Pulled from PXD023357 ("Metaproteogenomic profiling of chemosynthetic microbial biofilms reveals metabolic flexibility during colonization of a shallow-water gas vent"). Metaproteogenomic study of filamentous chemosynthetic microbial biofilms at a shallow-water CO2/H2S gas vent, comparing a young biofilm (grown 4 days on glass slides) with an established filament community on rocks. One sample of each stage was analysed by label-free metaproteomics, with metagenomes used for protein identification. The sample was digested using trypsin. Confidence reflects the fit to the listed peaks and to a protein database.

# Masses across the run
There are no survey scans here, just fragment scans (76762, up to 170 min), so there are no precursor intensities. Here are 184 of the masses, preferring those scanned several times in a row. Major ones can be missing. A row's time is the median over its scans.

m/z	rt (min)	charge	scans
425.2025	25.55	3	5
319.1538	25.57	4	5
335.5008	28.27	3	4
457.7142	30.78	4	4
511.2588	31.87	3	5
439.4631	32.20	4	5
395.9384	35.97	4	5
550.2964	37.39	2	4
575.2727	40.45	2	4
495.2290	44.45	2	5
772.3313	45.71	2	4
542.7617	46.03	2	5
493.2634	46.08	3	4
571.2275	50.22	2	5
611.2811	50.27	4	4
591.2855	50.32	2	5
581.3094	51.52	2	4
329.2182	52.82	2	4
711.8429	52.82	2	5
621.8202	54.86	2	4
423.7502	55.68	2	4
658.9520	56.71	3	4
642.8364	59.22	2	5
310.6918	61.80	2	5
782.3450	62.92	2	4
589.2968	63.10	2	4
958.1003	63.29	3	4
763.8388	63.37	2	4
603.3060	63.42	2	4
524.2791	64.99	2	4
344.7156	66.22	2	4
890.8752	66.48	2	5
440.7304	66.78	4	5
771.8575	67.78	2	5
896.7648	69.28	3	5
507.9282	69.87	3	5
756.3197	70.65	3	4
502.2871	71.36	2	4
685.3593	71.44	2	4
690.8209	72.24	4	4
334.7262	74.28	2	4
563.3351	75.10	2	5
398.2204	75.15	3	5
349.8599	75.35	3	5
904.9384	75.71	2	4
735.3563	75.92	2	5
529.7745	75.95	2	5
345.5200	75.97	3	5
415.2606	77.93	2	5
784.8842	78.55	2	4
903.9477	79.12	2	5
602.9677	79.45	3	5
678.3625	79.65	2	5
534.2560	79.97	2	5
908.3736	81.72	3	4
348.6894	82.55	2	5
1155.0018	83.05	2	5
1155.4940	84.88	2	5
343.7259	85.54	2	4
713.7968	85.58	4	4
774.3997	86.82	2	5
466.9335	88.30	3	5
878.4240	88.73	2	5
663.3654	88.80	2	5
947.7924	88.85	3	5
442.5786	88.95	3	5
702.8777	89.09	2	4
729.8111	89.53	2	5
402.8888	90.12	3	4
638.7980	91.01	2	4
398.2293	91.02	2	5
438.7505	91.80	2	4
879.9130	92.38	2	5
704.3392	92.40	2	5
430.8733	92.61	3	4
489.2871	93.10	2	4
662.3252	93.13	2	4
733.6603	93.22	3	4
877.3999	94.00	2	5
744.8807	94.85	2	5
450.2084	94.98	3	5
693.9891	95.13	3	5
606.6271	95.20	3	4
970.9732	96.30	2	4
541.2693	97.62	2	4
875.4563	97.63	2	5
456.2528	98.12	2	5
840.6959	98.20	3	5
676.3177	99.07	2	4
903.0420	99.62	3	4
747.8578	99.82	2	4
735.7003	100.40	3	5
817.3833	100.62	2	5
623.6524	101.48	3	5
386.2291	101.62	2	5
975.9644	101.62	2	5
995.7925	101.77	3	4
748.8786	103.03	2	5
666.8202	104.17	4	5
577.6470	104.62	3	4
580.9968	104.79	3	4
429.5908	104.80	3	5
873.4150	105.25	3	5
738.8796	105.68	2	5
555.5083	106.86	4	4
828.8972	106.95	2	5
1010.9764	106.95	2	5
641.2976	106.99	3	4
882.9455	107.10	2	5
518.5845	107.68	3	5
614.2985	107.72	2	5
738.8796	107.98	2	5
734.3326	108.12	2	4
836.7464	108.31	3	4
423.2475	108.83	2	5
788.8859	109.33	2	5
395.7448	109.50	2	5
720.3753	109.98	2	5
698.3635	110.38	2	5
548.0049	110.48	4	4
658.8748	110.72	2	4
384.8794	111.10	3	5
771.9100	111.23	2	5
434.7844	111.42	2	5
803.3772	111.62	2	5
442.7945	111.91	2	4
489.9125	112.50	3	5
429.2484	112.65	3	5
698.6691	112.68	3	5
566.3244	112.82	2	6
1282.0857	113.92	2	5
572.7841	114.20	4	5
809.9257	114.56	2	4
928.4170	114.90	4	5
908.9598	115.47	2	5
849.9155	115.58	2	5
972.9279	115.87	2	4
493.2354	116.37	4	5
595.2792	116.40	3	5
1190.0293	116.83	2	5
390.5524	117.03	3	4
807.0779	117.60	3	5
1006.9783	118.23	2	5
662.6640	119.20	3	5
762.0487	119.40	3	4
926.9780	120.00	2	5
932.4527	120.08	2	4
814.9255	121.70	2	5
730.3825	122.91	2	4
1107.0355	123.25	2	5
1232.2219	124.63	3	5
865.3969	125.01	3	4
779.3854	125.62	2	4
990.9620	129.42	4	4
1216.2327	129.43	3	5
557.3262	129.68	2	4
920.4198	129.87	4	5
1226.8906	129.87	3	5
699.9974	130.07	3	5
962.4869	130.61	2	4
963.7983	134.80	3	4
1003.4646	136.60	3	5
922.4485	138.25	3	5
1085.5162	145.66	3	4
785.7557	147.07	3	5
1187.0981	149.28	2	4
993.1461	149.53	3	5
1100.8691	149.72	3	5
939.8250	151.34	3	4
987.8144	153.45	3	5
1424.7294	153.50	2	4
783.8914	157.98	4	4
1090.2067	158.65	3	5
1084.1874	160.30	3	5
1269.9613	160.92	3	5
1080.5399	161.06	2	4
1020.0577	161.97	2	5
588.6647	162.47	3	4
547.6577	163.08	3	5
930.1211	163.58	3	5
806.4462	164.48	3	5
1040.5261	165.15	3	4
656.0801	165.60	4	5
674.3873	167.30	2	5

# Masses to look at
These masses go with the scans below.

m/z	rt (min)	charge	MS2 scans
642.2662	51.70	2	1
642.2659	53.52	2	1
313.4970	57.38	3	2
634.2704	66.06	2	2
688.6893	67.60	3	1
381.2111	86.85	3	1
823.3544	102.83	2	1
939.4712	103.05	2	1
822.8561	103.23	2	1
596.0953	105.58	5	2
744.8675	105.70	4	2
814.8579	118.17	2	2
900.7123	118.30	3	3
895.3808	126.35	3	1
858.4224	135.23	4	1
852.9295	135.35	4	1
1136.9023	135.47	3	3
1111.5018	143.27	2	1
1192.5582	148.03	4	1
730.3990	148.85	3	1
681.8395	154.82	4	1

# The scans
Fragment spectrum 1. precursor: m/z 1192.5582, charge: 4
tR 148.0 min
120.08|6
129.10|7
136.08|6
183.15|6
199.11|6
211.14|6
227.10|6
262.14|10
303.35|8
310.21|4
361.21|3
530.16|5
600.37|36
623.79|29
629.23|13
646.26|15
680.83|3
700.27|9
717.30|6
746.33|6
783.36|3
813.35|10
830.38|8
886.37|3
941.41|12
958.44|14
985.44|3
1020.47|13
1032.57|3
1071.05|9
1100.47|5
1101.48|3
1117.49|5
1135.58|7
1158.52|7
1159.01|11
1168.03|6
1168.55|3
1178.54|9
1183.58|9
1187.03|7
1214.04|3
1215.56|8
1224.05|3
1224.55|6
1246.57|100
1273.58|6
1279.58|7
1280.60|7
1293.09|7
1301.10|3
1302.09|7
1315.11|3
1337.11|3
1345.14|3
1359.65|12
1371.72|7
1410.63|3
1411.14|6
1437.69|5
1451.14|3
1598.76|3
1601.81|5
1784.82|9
Peptide: FEHLQELYDALMPN[+0.9840]DGLIEEHSEKDFYMKLM[+15.9949]GLYQTTSLT, probability 50%
Ions assigned:
- 1246.57: b10
- 623.79: b10^2
- 1359.65: b11
- 1371.72: y12
- 1158.52: b9-NH3
- 136.08: imm Y
- 120.08: imm F
- 985.44: b17-H2O^2

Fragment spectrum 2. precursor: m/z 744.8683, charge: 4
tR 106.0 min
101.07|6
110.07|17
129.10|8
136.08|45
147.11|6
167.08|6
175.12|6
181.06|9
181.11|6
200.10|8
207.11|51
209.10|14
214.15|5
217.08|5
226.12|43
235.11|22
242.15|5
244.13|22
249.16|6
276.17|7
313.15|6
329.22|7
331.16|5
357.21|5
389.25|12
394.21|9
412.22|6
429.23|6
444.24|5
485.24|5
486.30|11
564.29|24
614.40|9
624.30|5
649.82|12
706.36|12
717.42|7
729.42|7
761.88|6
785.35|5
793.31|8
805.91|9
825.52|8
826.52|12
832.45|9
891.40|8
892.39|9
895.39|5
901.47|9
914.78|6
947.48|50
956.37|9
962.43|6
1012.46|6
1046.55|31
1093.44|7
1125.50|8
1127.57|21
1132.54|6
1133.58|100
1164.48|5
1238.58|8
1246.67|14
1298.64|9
Peptide: not identified

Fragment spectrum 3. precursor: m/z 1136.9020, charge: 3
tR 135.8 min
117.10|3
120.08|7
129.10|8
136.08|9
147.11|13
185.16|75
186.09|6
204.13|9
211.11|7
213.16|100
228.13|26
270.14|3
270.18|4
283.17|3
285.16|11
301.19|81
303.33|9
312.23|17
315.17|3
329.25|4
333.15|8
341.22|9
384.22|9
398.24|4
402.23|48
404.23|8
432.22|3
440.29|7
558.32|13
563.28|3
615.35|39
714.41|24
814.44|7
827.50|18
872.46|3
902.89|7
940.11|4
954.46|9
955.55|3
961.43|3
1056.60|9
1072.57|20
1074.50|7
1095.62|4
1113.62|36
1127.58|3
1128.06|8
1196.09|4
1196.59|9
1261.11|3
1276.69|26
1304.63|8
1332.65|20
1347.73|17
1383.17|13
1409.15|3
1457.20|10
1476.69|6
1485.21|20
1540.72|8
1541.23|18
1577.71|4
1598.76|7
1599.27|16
Peptide: VIVQGFTGSEGTFHAEQC[+57.0215]LAYGTQIVGGVTPGK, probability 99%
Ions assigned:
- 213.16: b2
- 301.19: y3
- 185.16: a2
- 402.23: y4
- 615.35: y7
- 1113.62: y12
- 228.13: int. VQ
- 1276.69: y13
- 714.41: y8
- 1485.21: y29^2
- 1332.65: y26^2
- 827.50: y9
- 1541.23: y30-NH3^2 13C
- 312.23: b3
- 1347.73: y14
- 1599.27: y31^2 13C
- 558.32: y6
- 1383.17: y27^2
- 147.11: y1
- 285.16: int. VQG
- 136.08: imm Y
- 1196.59: y23^2 13C
- 1056.60: y11
- 384.22: y4-H2O
- 204.13: y2
- 341.22: int. IVQ
- 129.10: y1-H2O
- 333.15: int. QGF
- 1540.72: y30-NH3^2
- 440.29: b4
- 120.08: imm F
- 1598.76: y31^2
- 1476.69: y29-NH3^2
- 186.09: int. QG
- 1095.62: y12-H2O
- 398.24: int. IVQG
- 270.18: int. IVG
- 1196.09: y23^2
- 283.17: y3-H2O
- 432.22: int. VQGF
- 955.55: y10
- 315.17: int. GGVT

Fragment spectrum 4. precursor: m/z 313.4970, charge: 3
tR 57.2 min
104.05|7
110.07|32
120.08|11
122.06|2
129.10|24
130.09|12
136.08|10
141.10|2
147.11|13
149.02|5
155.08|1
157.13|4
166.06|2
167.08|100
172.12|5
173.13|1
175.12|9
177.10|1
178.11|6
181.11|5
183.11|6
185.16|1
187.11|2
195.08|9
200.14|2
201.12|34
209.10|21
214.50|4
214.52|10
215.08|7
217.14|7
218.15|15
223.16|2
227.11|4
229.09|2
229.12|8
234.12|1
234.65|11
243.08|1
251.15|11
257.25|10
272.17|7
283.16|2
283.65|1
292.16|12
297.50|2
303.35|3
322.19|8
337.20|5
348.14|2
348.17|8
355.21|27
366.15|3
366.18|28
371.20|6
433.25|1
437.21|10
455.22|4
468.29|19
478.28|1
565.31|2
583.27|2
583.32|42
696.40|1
Peptide: [-17.0265]-QMLDAHLK, probability 65%
Ions assigned:
- 583.32: y5
- 110.07: imm H
- 129.10: y1-H2O
- 468.29: y4
- 147.11: y1
- 292.16: y5^2
- 130.09: y1-NH3
- 234.65: y4^2
- 437.21: int. LDAH
- 322.19: int. AHL
- 104.05: imm M
- 215.08: a2
- 565.31: y5-H2O
- 283.16: y5-H2O^2
- 283.65: y5-NH3^2
- 696.40: y6
- 243.08: b2

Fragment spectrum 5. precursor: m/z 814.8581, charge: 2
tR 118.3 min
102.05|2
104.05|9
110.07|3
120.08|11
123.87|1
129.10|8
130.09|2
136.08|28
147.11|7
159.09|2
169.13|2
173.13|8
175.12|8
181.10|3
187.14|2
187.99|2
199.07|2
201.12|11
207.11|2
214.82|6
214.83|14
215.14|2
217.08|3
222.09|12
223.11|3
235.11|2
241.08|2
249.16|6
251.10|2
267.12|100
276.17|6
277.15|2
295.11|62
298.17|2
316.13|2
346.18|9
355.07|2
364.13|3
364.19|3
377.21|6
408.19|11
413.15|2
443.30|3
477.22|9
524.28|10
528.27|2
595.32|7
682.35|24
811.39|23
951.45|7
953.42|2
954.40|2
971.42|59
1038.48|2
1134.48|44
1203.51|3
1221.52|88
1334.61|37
Peptide: MYLSYC[+57.0215]ESAFTTR, probability 99%
Ions assigned:
- 267.12: a2
- 1221.52: y10
- 295.11: b2
- 971.42: y8
- 1134.48: y9
- 1334.61: y11
- 136.08: imm Y
- 682.35: y6
- 811.39: y7
- 201.12: int. LS
- 408.19: b3
- 120.08: imm F
- 524.28: y4
- 104.05: imm M
- 346.18: int. YLS-H2O
- 477.22: b4-H2O
- 175.12: y1
- 173.13: int. LS-CO
- 595.32: y5
- 377.21: y3
- 249.16: int. YL-CO
- 276.17: y2
- 364.19: int. YLS
- 217.08: int. ES
- 1203.51: y10-H2O
- 223.11: int. SY-CO
- 954.40: y8-NH3
- 102.05: imm E
- 953.42: y8-H2O
- 277.15: int. YL
- 199.07: int. ES-H2O
- 251.10: int. SY

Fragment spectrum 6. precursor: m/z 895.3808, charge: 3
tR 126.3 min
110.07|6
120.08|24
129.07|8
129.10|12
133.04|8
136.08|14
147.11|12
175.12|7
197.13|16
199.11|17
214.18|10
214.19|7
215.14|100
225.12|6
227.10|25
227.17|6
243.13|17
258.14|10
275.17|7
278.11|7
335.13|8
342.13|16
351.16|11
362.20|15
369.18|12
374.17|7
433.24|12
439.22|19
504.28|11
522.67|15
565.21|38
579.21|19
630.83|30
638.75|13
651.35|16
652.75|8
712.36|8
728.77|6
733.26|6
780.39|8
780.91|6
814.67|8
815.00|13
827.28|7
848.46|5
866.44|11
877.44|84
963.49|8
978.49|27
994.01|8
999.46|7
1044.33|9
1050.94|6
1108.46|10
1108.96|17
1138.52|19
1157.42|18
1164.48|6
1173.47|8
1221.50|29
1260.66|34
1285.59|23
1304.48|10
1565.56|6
Peptide: EIPEDGMC[+57.0215]HC[+57.0215]GIFC[+57.0215]TPEFAASQK, probability 99%
Ions assigned:
- 215.14: a2
- 877.44: y8
- 1221.50: y21^2
- 978.49: y9
- 227.10: int. PE
- 120.08: imm F
- 1285.59: y11
- 439.22: y8^2
- 1138.52: y10
- 199.11: int. TP
- 1108.96: y19^2 13C
- 243.13: b2
- 342.13: int. PED
- 651.35: y6
- 362.20: y3
- 815.00: y21^3 13C
- 129.10: y1-H2O
- 433.24: y4
- 147.11: y1
- 504.28: y5
- 1108.46: y19^2
- 258.14: y2-NH3
- 780.39: y7
- 133.04: imm C(cam)
- 814.67: y21^3
- 275.17: y2
- 374.17: int. PEF
- 225.12: b2-H2O
- 110.07: imm H
- 1050.94: y18^2

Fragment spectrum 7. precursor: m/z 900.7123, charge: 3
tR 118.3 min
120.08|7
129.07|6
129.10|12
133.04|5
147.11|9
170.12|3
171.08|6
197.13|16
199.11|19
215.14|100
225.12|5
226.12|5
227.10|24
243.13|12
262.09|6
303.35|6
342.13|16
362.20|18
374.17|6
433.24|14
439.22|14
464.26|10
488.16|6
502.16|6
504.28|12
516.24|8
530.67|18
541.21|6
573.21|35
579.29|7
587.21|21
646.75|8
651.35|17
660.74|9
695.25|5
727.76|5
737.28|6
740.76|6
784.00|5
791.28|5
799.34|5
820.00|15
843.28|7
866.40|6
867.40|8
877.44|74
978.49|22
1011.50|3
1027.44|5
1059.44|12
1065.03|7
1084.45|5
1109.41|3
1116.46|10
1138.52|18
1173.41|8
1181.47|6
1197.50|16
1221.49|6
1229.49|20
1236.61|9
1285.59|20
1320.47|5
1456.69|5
Against scan 6, this peptide measures about 15.99 Da heavier. The peaks in common include that scan's y4, y5, y6, y8, y8^2, y9, y10 and y11. Moved by the same mass, divided by the ion's charge: that scan's y19^2 to 1116.46, y21^2 to 1229.49, y21^3 to 820.00.
Peptide: EIPEDGM[+15.9949]C[+57.0215]HC[+57.0215]GIFC[+57.0215]TPEFAASQK, probability 99%
Ions assigned:
- 215.14: a2
- 877.44: y8
- 227.10: int. PE
- 978.49: y9
- 1229.49: y21^2
- 1285.59: y11
- 199.11: int. TP
- 1138.52: y10
- 362.20: y3
- 651.35: y6
- 342.13: int. PED
- 1197.50: y21-CH4SO^2
- 820.00: y21^3
- 433.24: y4
- 439.22: y8^2
- 129.10: y1-H2O
- 243.13: b2
- 504.28: y5
- 1116.46: y19^2
- 147.11: y1
- 516.24: int. PEFAA
- 120.08: imm F
- 374.17: int. PEF
- 262.09: int. C[+57.0215]T
- 502.16: int. GM[+15.9949]C[+57.0215]H
- 225.12: b2-H2O
- 133.04: imm C(cam)
- 1084.45: y19-CH4SO^2

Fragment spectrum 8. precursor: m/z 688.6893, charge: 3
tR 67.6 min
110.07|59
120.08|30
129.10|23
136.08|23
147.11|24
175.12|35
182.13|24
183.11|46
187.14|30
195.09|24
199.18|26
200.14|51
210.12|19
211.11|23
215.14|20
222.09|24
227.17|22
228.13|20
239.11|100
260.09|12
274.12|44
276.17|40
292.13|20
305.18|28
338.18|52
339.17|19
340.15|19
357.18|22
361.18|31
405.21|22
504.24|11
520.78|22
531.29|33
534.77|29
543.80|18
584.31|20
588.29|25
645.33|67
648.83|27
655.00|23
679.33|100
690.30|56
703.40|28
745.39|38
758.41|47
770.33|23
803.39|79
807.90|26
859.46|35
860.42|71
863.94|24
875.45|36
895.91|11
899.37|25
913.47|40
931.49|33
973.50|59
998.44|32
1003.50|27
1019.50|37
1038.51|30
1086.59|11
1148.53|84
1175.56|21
Peptide: THVLSHTIHYGN[+0.9840]GVIEGTK, probability 45%; THVLSHTLHYGN[+0.9840]GVIEGTK, probability 45%
Ions assigned (top candidate):
- 239.11: b2
- 110.07: imm H
- 338.18: b3
- 913.47: y17^2
- 875.45: y9
- 1038.51: y10
- 305.18: y3
- 703.40: y7
- 588.29: y11^2
- 147.11: y1
- 863.94: y16^2
- 129.10: y1-H2O
- 136.08: imm Y
- 655.00: y18^3
- 1175.56: y11

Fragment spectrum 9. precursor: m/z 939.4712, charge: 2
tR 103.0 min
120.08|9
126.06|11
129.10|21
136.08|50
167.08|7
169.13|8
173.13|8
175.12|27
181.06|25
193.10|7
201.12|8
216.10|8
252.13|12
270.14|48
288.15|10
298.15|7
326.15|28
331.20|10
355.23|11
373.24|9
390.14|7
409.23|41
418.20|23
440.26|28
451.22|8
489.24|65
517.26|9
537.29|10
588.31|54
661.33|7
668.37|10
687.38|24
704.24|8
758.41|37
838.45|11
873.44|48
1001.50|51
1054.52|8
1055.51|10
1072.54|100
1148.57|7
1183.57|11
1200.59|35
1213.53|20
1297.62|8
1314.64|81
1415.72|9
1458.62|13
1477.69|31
Peptide: ISSLYNQAQDAVVANER, probability 99%
Ions assigned:
- 1072.54: y10
- 1314.64: y12
- 489.24: y4
- 588.31: y5
- 1001.50: y9
- 136.08: imm Y
- 270.14: b3-H2O
- 873.44: y8
- 758.41: y7
- 1200.59: y11
- 1477.69: y13
- 175.12: y1
- 687.38: y6
- 418.20: y3
- 1183.57: y11-NH3
- 288.15: b3
- 1055.51: y10-NH3
- 201.12: b2
- 173.13: a2
- 451.22: int. SSLY
- 1054.52: y10-H2O

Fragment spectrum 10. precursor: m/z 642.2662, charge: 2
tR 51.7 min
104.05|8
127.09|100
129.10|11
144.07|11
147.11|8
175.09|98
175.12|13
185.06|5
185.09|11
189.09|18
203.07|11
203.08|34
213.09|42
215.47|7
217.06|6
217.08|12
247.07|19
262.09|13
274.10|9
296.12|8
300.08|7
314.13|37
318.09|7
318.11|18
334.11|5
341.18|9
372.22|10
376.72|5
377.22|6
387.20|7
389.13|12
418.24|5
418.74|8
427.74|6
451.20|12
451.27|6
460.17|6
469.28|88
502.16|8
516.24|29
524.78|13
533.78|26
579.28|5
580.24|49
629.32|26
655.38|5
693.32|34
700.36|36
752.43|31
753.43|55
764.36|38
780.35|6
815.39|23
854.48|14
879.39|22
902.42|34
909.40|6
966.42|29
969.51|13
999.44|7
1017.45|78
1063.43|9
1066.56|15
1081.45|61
Peptide: AMDSDAIEM[+15.9949]ER, probability 99%
Ions assigned:
- 175.09: a2
- 1017.45: y9-CH4SO
- 1081.45: y9
- 580.24: y4
- 764.36: y6
- 700.36: y6-CH4SO
- 693.32: y5
- 203.08: b2
- 902.42: y8-CH4SO
- 966.42: y8
- 516.24: y4-CH4SO
- 629.32: y5-CH4SO
- 815.39: y7-CH4SO
- 879.39: y7
- 318.11: b3
- 175.12: y1
- 451.20: y3
- 389.13: int. DSDA
- 1063.43: y9-H2O
- 274.10: int. SDA
- 104.05: imm M
- 502.16: b5-H2O
- 318.09: int. DSD
- 387.20: y3-CH4SO
- 300.08: int. DSD-H2O
- 334.11: int. MDS
Probably co-isolated: DTPDTPSVPPQK (2+), giving y1 147.11, b2 217.08, b3 314.13, y3 372.22, y4 469.28, y6 655.38, y7 752.43

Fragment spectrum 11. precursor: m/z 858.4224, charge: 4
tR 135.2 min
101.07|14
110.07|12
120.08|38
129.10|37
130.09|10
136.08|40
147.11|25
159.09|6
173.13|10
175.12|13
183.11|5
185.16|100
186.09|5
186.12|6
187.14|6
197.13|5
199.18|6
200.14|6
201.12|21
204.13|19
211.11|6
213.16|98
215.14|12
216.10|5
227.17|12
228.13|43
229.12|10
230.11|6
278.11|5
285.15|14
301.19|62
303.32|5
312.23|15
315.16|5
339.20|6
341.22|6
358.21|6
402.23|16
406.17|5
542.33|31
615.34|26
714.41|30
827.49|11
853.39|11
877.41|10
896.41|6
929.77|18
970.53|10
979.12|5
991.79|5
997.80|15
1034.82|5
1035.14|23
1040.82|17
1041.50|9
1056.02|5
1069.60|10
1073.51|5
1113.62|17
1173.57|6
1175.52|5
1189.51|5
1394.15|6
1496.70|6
Peptide: VIVQGFTGSEGTFHAEQC[+57.0215]LAYGTQIVGGVTPGK + a sodium ion in place of a proton (+21.982 Da) (site open), probability 40%
Ions assigned:
- 185.16: a2
- 213.16: b2
- 301.19: y3
- 228.13: int. VQ
- 136.08: imm Y
- 120.08: imm F
- 129.10: y1-H2O
- 714.41: y8
- 615.34: y7
- 147.11: y1
- 201.12: int. VT
- 204.13: y2
- 929.77: y27^3
- 1113.62: y12
- 402.23: y4
- 312.23: b3
- 997.80: y29^3
- 285.15: int. VQG
- 101.07: imm Q
- 110.07: imm H
- 827.49: y9
- 130.09: y1-NH3
- 173.13: int. VT-CO
- 186.12: y2-H2O
- 200.14: int. VQ-CO
- 230.11: int. TQ
- 1394.15: y27^2
- 341.22: int. IVQ
- 183.11: int. VT-H2O
- 186.09: int. QG
- 1073.51: y31^3
- 315.16: int. GGVT

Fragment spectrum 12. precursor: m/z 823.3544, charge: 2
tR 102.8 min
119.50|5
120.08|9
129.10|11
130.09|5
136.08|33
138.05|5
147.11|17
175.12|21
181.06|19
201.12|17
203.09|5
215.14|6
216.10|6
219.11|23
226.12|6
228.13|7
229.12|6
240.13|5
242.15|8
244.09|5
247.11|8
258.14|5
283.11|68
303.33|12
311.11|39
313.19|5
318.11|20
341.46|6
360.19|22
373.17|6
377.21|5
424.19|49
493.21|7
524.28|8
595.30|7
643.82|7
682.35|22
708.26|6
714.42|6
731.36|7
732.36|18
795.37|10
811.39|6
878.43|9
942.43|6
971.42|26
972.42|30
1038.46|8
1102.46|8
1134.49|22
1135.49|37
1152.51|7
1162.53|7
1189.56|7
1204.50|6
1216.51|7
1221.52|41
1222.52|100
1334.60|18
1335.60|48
Peptide: M[+15.9949]YLSYC[+57.0215]ESAFTTR picked at isotope +1, probability 99%
Ions assigned:
- 1222.52: y10 13C
- 283.11: a2
- 424.19: b3
- 1335.60: y11 13C
- 1221.52: y10
- 311.11: b2
- 1135.49: y9 13C
- 136.08: imm Y
- 972.42: y8 13C
- 971.42: y8
- 219.11: int. AF
- 360.19: y3-NH3
- 1134.49: y9
- 682.35: y6
- 175.12: y1
- 1334.60: y11
- 201.12: int. LS
- 120.08: imm F
- 247.11: b2-CH4SO
- 524.28: y4
- 493.21: b4-H2O
- 811.39: y7
- 1204.50: y10-NH3
- 377.21: y3

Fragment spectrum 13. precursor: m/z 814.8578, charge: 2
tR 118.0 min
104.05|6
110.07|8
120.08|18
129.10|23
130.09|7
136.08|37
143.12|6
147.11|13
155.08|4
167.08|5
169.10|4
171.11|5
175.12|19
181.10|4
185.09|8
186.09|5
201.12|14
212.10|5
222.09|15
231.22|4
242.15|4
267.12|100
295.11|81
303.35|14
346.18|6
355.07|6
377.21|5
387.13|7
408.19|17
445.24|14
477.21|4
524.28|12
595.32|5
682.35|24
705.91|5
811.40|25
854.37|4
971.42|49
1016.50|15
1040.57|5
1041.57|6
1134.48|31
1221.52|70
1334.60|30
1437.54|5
Same precursor as scan 5 and at about the same time. Shared peaks include scan 5's y4, y5, y6, y7, y8, y9, y10 and y11.
Peptide: MYLSYC[+57.0215]ESAFTTR, probability 99%
Ions assigned:
- 267.12: a2
- 295.11: b2
- 1221.52: y10
- 971.42: y8
- 136.08: imm Y
- 1134.48: y9
- 1334.60: y11
- 811.40: y7
- 682.35: y6
- 175.12: y1
- 120.08: imm F
- 408.19: b3
- 201.12: int. LS
- 524.28: y4
- 104.05: imm M
- 377.21: y3
- 595.32: y5
- 477.21: b4-H2O

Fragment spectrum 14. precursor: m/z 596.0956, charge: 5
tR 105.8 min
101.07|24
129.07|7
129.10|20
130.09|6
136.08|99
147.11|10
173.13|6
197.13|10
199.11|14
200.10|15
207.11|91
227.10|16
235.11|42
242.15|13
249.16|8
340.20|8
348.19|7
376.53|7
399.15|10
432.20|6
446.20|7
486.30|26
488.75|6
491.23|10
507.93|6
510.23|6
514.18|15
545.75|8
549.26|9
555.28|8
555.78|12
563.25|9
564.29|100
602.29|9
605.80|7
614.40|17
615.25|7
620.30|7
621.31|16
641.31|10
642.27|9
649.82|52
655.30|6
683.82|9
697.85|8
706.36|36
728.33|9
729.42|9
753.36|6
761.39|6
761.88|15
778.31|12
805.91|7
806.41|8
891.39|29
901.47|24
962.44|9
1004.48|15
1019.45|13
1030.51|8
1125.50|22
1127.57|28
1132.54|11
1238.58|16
Peptide: none found

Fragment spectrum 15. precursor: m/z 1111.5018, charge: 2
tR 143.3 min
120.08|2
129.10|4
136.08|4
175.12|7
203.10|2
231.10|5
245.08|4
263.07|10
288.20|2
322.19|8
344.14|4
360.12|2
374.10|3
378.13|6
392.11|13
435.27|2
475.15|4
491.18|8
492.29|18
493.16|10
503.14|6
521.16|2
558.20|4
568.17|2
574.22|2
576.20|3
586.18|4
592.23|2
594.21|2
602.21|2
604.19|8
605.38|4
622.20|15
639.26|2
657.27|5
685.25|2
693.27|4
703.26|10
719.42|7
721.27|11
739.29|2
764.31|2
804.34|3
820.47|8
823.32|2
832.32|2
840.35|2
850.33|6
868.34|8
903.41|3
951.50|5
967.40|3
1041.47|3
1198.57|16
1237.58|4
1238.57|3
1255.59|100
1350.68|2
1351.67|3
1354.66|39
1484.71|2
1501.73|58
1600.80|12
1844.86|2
Peptide: TEMDEVFIGSC[+57.0215]MTNIGLFR picked at isotope +2, probability 90%
Ions assigned:
- 1255.59: y11
- 492.29: y4
- 1198.57: y10
- 820.47: y7
- 322.19: y2
- 719.42: y6
- 175.12: y1
- 951.50: y8
- 231.10: b2
- 344.14: int. DEV
- 605.38: y5
- 1237.58: y11-H2O
- 1238.57: y11-NH3
- 435.27: y3
- 120.08: imm F
- 203.10: a2

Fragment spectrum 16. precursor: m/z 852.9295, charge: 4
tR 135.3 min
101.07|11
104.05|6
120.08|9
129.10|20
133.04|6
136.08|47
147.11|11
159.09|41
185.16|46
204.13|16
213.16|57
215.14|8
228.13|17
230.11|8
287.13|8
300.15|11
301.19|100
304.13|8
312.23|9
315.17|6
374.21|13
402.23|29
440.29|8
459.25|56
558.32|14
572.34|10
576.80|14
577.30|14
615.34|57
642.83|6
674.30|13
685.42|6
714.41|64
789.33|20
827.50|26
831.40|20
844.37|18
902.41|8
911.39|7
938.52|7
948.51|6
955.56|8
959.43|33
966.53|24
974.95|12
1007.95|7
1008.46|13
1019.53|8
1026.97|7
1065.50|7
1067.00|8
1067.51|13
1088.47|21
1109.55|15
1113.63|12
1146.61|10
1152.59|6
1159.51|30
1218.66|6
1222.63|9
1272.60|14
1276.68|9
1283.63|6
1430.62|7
The same neutral mass as scan 3, at another charge and at about the same time. Recurring here: that scan's y4, y6, y7, y8, y9, y10, y12 and y13.
Peptide: VIVQGFTGSEGTFHAEQC[+57.0215]LAYGTQIVGGVTPGK, probability 90%
Ions assigned:
- 301.19: y3
- 714.41: y8
- 615.34: y7
- 213.16: b2
- 136.08: imm Y
- 185.16: a2
- 402.23: y4
- 827.50: y9
- 129.10: y1-H2O
- 228.13: int. VQ
- 204.13: y2
- 558.32: y6
- 1067.51: b20^2 13C
- 1113.63: y12
- 974.95: b18^2
- 101.07: imm Q
- 147.11: y1
- 312.23: b3
- 120.08: imm F
- 1276.68: y13
- 1067.00: b20^2
- 440.29: b4
- 230.11: int. TQ
- 955.56: y10
- 287.13: int. GTQ
- 938.52: y10-NH3
- 315.17: int. GGVT
- 133.04: imm C(cam)

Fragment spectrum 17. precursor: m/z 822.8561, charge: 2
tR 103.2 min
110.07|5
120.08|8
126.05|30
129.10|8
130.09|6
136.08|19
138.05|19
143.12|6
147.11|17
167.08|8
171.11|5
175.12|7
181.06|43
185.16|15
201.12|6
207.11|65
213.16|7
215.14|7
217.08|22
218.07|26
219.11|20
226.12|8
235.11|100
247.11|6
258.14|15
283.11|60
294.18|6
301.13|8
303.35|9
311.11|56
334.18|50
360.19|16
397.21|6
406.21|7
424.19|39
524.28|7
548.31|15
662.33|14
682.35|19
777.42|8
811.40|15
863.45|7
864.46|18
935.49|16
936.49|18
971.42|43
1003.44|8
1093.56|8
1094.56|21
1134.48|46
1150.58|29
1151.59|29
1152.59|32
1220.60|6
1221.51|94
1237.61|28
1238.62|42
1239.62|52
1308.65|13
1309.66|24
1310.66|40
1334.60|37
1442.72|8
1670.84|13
Relative to scan 5, this peptide measures about 16.00 Da heavier. Recurring here: that scan's y1, y4, y6, y7, y8, y9, y10 and y11. Moved by the same mass: scan 5's b2 to 311.11, b3 to 424.19.
Peptide: M[+15.9949]YLSYC[+57.0215]ESAFTTR, probability 99%
Ions assigned:
- 1221.51: y10
- 283.11: a2
- 311.11: b2
- 1134.48: y9
- 971.42: y8
- 424.19: b3
- 1334.60: y11
- 136.08: imm Y
- 682.35: y6
- 360.19: b3-CH4SO
- 811.40: y7
- 120.08: imm F
- 524.28: y4
- 175.12: y1
- 247.11: b2-CH4SO

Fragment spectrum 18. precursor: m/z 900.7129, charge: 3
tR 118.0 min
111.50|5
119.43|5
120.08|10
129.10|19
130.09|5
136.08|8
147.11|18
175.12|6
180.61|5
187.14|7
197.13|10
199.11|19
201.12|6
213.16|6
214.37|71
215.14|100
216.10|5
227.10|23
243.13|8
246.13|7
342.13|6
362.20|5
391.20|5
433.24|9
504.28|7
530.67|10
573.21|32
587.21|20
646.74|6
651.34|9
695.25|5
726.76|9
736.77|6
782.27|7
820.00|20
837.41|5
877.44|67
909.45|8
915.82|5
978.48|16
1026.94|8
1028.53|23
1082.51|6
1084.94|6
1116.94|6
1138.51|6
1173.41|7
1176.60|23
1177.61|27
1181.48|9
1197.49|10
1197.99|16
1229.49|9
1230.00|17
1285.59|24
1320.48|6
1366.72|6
Same precursor as scan 7 and at about the same time. Shared peaks include that scan's y5, y6, y8, y9, y10, y11, y21^2 and y21^3.
Peptide: EIPEDGM[+15.9949]C[+57.0215]HC[+57.0215]GIFC[+57.0215]TPEFAASQK, probability 90%
Ions assigned:
- 215.14: a2
- 877.44: y8
- 1285.59: y11
- 820.00: y21^3
- 129.10: y1-H2O
- 147.11: y1
- 1230.00: y21^2 13C
- 978.48: y9
- 120.08: imm F
- 433.24: y4
- 1229.49: y21^2
- 651.34: y6
- 243.13: b2
- 504.28: y5
- 1138.51: y10
- 342.13: int. PED
- 362.20: y3
- 130.09: y1-NH3

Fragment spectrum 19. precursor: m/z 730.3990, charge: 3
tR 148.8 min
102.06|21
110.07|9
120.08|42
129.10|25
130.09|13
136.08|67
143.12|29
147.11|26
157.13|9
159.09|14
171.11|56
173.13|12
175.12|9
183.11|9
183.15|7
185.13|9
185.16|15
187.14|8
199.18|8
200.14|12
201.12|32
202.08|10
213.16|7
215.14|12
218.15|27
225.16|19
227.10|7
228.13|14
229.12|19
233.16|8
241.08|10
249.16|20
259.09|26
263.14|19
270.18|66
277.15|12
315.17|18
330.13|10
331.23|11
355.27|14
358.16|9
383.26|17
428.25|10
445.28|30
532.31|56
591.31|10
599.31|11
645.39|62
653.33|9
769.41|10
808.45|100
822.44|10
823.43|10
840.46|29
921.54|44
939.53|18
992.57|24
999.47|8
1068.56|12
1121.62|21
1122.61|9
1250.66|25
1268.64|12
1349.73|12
Peptide: VAVIGGGNTAVEEALYLSNIAK, probability 99%
Ions assigned:
- 808.45: y7
- 136.08: imm Y
- 270.18: b3
- 645.39: y6
- 532.31: y5
- 171.11: b2
- 921.54: y8
- 201.12: y2-NH3
- 445.28: y4
- 840.46: b10
- 143.12: a2
- 218.15: y2
- 259.09: int. EE
- 147.11: y1
- 1250.66: y11
- 129.10: y1-H2O
- 992.57: y9
- 102.06: imm E
- 1121.62: y10
- 249.16: int. LY-CO
- 229.12: int. VE
- 939.53: b11
- 315.17: int. LSN
- 383.26: b4
- 185.16: int. VI-CO
- 355.27: a4
- 228.13: int. NI
- 130.09: y1-NH3
- 1068.56: b12
- 1349.73: y12
- 200.14: y2-H2O
- 1268.64: b14
- 277.15: int. LY
- 331.23: y3
- 428.25: y4-NH3
- 823.43: b10-NH3
- 202.08: int. SN
- 241.08: int. EE-H2O
- 330.13: int. EEA
- 769.41: b9
- 822.44: b10-H2O
- 157.13: int. AL-CO
- 358.16: int. VEE
- 185.13: int. AL
- 213.16: int. VI

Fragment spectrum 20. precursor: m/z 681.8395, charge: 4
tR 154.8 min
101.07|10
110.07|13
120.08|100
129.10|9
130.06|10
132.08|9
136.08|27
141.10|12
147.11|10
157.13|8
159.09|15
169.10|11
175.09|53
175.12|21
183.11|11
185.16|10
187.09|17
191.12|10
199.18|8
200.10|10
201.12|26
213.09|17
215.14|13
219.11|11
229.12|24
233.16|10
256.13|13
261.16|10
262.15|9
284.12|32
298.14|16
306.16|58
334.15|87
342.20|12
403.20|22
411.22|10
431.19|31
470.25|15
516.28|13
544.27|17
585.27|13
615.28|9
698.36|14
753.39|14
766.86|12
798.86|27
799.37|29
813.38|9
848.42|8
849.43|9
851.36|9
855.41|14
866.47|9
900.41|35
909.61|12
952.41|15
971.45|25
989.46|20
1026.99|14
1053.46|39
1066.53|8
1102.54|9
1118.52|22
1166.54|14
Peptide: LDLASYRELQAFAQFASDLDAHSR, probability 90%
Ions assigned:
- 120.08: imm F
- 900.41: y8
- 136.08: imm Y
- 201.12: a2
- 971.45: y9
- 229.12: b2
- 1118.52: y10
- 175.12: y1
- 470.25: y4
- 698.36: y6
- 110.07: imm H
- 585.27: y5
- 342.20: b3
- 101.07: imm Q
- 813.38: y7
- 262.15: y2
- 615.28: y11-NH3^2

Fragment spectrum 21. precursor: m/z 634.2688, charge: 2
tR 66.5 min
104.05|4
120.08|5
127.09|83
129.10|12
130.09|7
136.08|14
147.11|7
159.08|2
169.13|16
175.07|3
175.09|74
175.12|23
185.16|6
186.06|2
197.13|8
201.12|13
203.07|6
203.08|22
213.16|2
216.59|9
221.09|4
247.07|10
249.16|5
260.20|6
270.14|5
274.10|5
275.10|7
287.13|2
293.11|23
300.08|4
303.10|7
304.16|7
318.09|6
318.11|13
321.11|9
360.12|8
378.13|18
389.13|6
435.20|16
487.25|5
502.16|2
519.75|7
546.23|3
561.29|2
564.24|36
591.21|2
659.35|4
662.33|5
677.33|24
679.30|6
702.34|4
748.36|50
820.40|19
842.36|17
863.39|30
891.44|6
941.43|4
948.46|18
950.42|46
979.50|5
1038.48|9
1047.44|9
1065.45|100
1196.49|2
Relative to scan 10, this peptide measures about 15.99 Da lighter. The peaks in common include that scan's b2, b3 and y1. Moved by the same mass: that scan's y3 to 435.20, y4 to 564.24, y5 to 677.33, y6 to 748.36, y7 to 863.39.
Peptide: AMDSDAIEMER, probability 99%
Ions assigned:
- 1065.45: y9
- 175.09: a2
- 748.36: y6
- 950.42: y8
- 564.24: y4
- 863.39: y7
- 677.33: y5
- 175.12: y1
- 203.08: b2
- 435.20: y3
- 318.11: b3
- 247.07: int. MD
- 1047.44: y9-H2O
- 304.16: y2
- 389.13: int. DSDA
- 203.07: int. DS
- 318.09: int. DSD
- 274.10: int. SDA
- 104.05: imm M
- 300.08: int. DSD-H2O
- 546.23: y4-H2O
- 175.07: int. DS-CO
- 502.16: b5-H2O
- 1196.49: y10
- 287.13: y2-NH3
- 591.21: b6

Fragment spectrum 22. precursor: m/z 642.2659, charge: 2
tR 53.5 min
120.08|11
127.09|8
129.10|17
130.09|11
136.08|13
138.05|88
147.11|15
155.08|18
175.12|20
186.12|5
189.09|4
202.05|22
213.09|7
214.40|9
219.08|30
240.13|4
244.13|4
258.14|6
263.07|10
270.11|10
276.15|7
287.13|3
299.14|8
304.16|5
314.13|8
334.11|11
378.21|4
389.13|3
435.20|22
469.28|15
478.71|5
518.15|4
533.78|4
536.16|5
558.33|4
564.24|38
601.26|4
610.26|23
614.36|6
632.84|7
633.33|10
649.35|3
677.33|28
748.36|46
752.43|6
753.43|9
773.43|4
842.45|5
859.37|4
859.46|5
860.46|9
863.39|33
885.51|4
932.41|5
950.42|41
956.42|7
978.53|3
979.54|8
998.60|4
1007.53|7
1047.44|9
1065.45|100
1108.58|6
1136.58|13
Relative to scan 21, the neutral mass is about 15.99 Da heavier. Recurring here: that scan's y2, y3, y4, y5, y6, y7, y8 and y9. Moved by the same mass: that scan's b2 to 219.08, b3 to 334.11.
Peptide: AM[+15.9949]DSDAIEMER, probability 99%
Ions assigned:
- 1065.45: y9
- 748.36: y6
- 950.42: y8
- 564.24: y4
- 863.39: y7
- 219.08: b2
- 677.33: y5
- 610.26: p-CH4SO^2
- 435.20: y3
- 175.12: y1
- 155.08: b2-CH4SO
- 334.11: b3
- 270.11: b3-CH4SO
- 263.07: int. M[+15.9949]D
- 1047.44: y9-H2O
- 536.16: b5
- 304.16: y2
- 932.41: y8-H2O
- 518.15: b5-H2O
- 287.13: y2-NH3
- 389.13: int. DSDA

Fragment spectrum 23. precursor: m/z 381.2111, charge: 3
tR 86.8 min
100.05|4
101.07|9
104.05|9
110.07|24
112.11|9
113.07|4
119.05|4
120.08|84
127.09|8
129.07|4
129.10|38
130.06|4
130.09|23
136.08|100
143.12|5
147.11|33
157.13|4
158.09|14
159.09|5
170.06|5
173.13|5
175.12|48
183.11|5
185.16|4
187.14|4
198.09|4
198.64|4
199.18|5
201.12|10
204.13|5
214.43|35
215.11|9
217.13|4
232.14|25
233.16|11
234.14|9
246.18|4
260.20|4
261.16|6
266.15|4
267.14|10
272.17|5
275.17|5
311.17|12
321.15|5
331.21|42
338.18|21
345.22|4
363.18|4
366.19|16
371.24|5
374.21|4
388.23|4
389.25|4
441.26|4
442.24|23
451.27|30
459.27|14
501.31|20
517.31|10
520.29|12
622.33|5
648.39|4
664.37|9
Peptide: KLFMYQVGR, probability 99%
Ions assigned:
- 136.08: imm Y
- 120.08: imm F
- 175.12: y1
- 331.21: y3
- 232.14: y2
- 442.24: y4-NH3
- 158.09: y1-NH3
- 459.27: y4
- 520.29: b4
- 233.16: int. LF-CO
- 101.07: imm Q
- 215.11: y2-NH3
- 104.05: imm M
- 261.16: int. LF
- 622.33: y5
- 371.24: b3-H2O
- 389.25: b3
- 441.26: y4-H2O

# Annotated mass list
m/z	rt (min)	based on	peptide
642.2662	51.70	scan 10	AMDSDAIEM[+15.9949]ER
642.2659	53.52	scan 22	AM[+15.9949]DSDAIEMER
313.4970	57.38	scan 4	[-17.0265]-QMLDAHLK (uncertain)
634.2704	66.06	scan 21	AMDSDAIEMER
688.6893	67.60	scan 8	THVLSHTIHYGN[+0.9840]GVIEGTK (I or L uncertain)
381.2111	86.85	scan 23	KLFMYQVGR
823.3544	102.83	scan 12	M[+15.9949]YLSYC[+57.0215]ESAFTTR picked at isotope +1
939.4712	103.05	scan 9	ISSLYNQAQDAVVANER
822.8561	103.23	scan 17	M[+15.9949]YLSYC[+57.0215]ESAFTTR
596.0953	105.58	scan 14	not assigned
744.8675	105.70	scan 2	not assigned
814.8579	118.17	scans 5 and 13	MYLSYC[+57.0215]ESAFTTR
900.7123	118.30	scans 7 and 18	EIPEDGM[+15.9949]C[+57.0215]HC[+57.0215]GIFC[+57.0215]TPEFAASQK
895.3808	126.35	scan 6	EIPEDGMC[+57.0215]HC[+57.0215]GIFC[+57.0215]TPEFAASQK
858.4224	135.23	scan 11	VIVQGFTGSEGTFHAEQC[+57.0215]LAYGTQIVGGVTPGK plus a sodium ion in place of a proton (+21.982 Da), site not determined (only a guess)
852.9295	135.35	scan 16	VIVQGFTGSEGTFHAEQC[+57.0215]LAYGTQIVGGVTPGK
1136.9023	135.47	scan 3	VIVQGFTGSEGTFHAEQC[+57.0215]LAYGTQIVGGVTPGK
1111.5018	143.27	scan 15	TEMDEVFIGSC[+57.0215]MTNIGLFR picked at isotope +2
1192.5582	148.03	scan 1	FEHLQELYDALMPN[+0.9840]DGLIEEHSEKDFYMKLM[+15.9949]GLYQTTSLT (only a guess)
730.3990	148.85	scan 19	VAVIGGGNTAVEEALYLSNIAK
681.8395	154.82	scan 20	LDLASYRELQAFAQFASDLDAHSR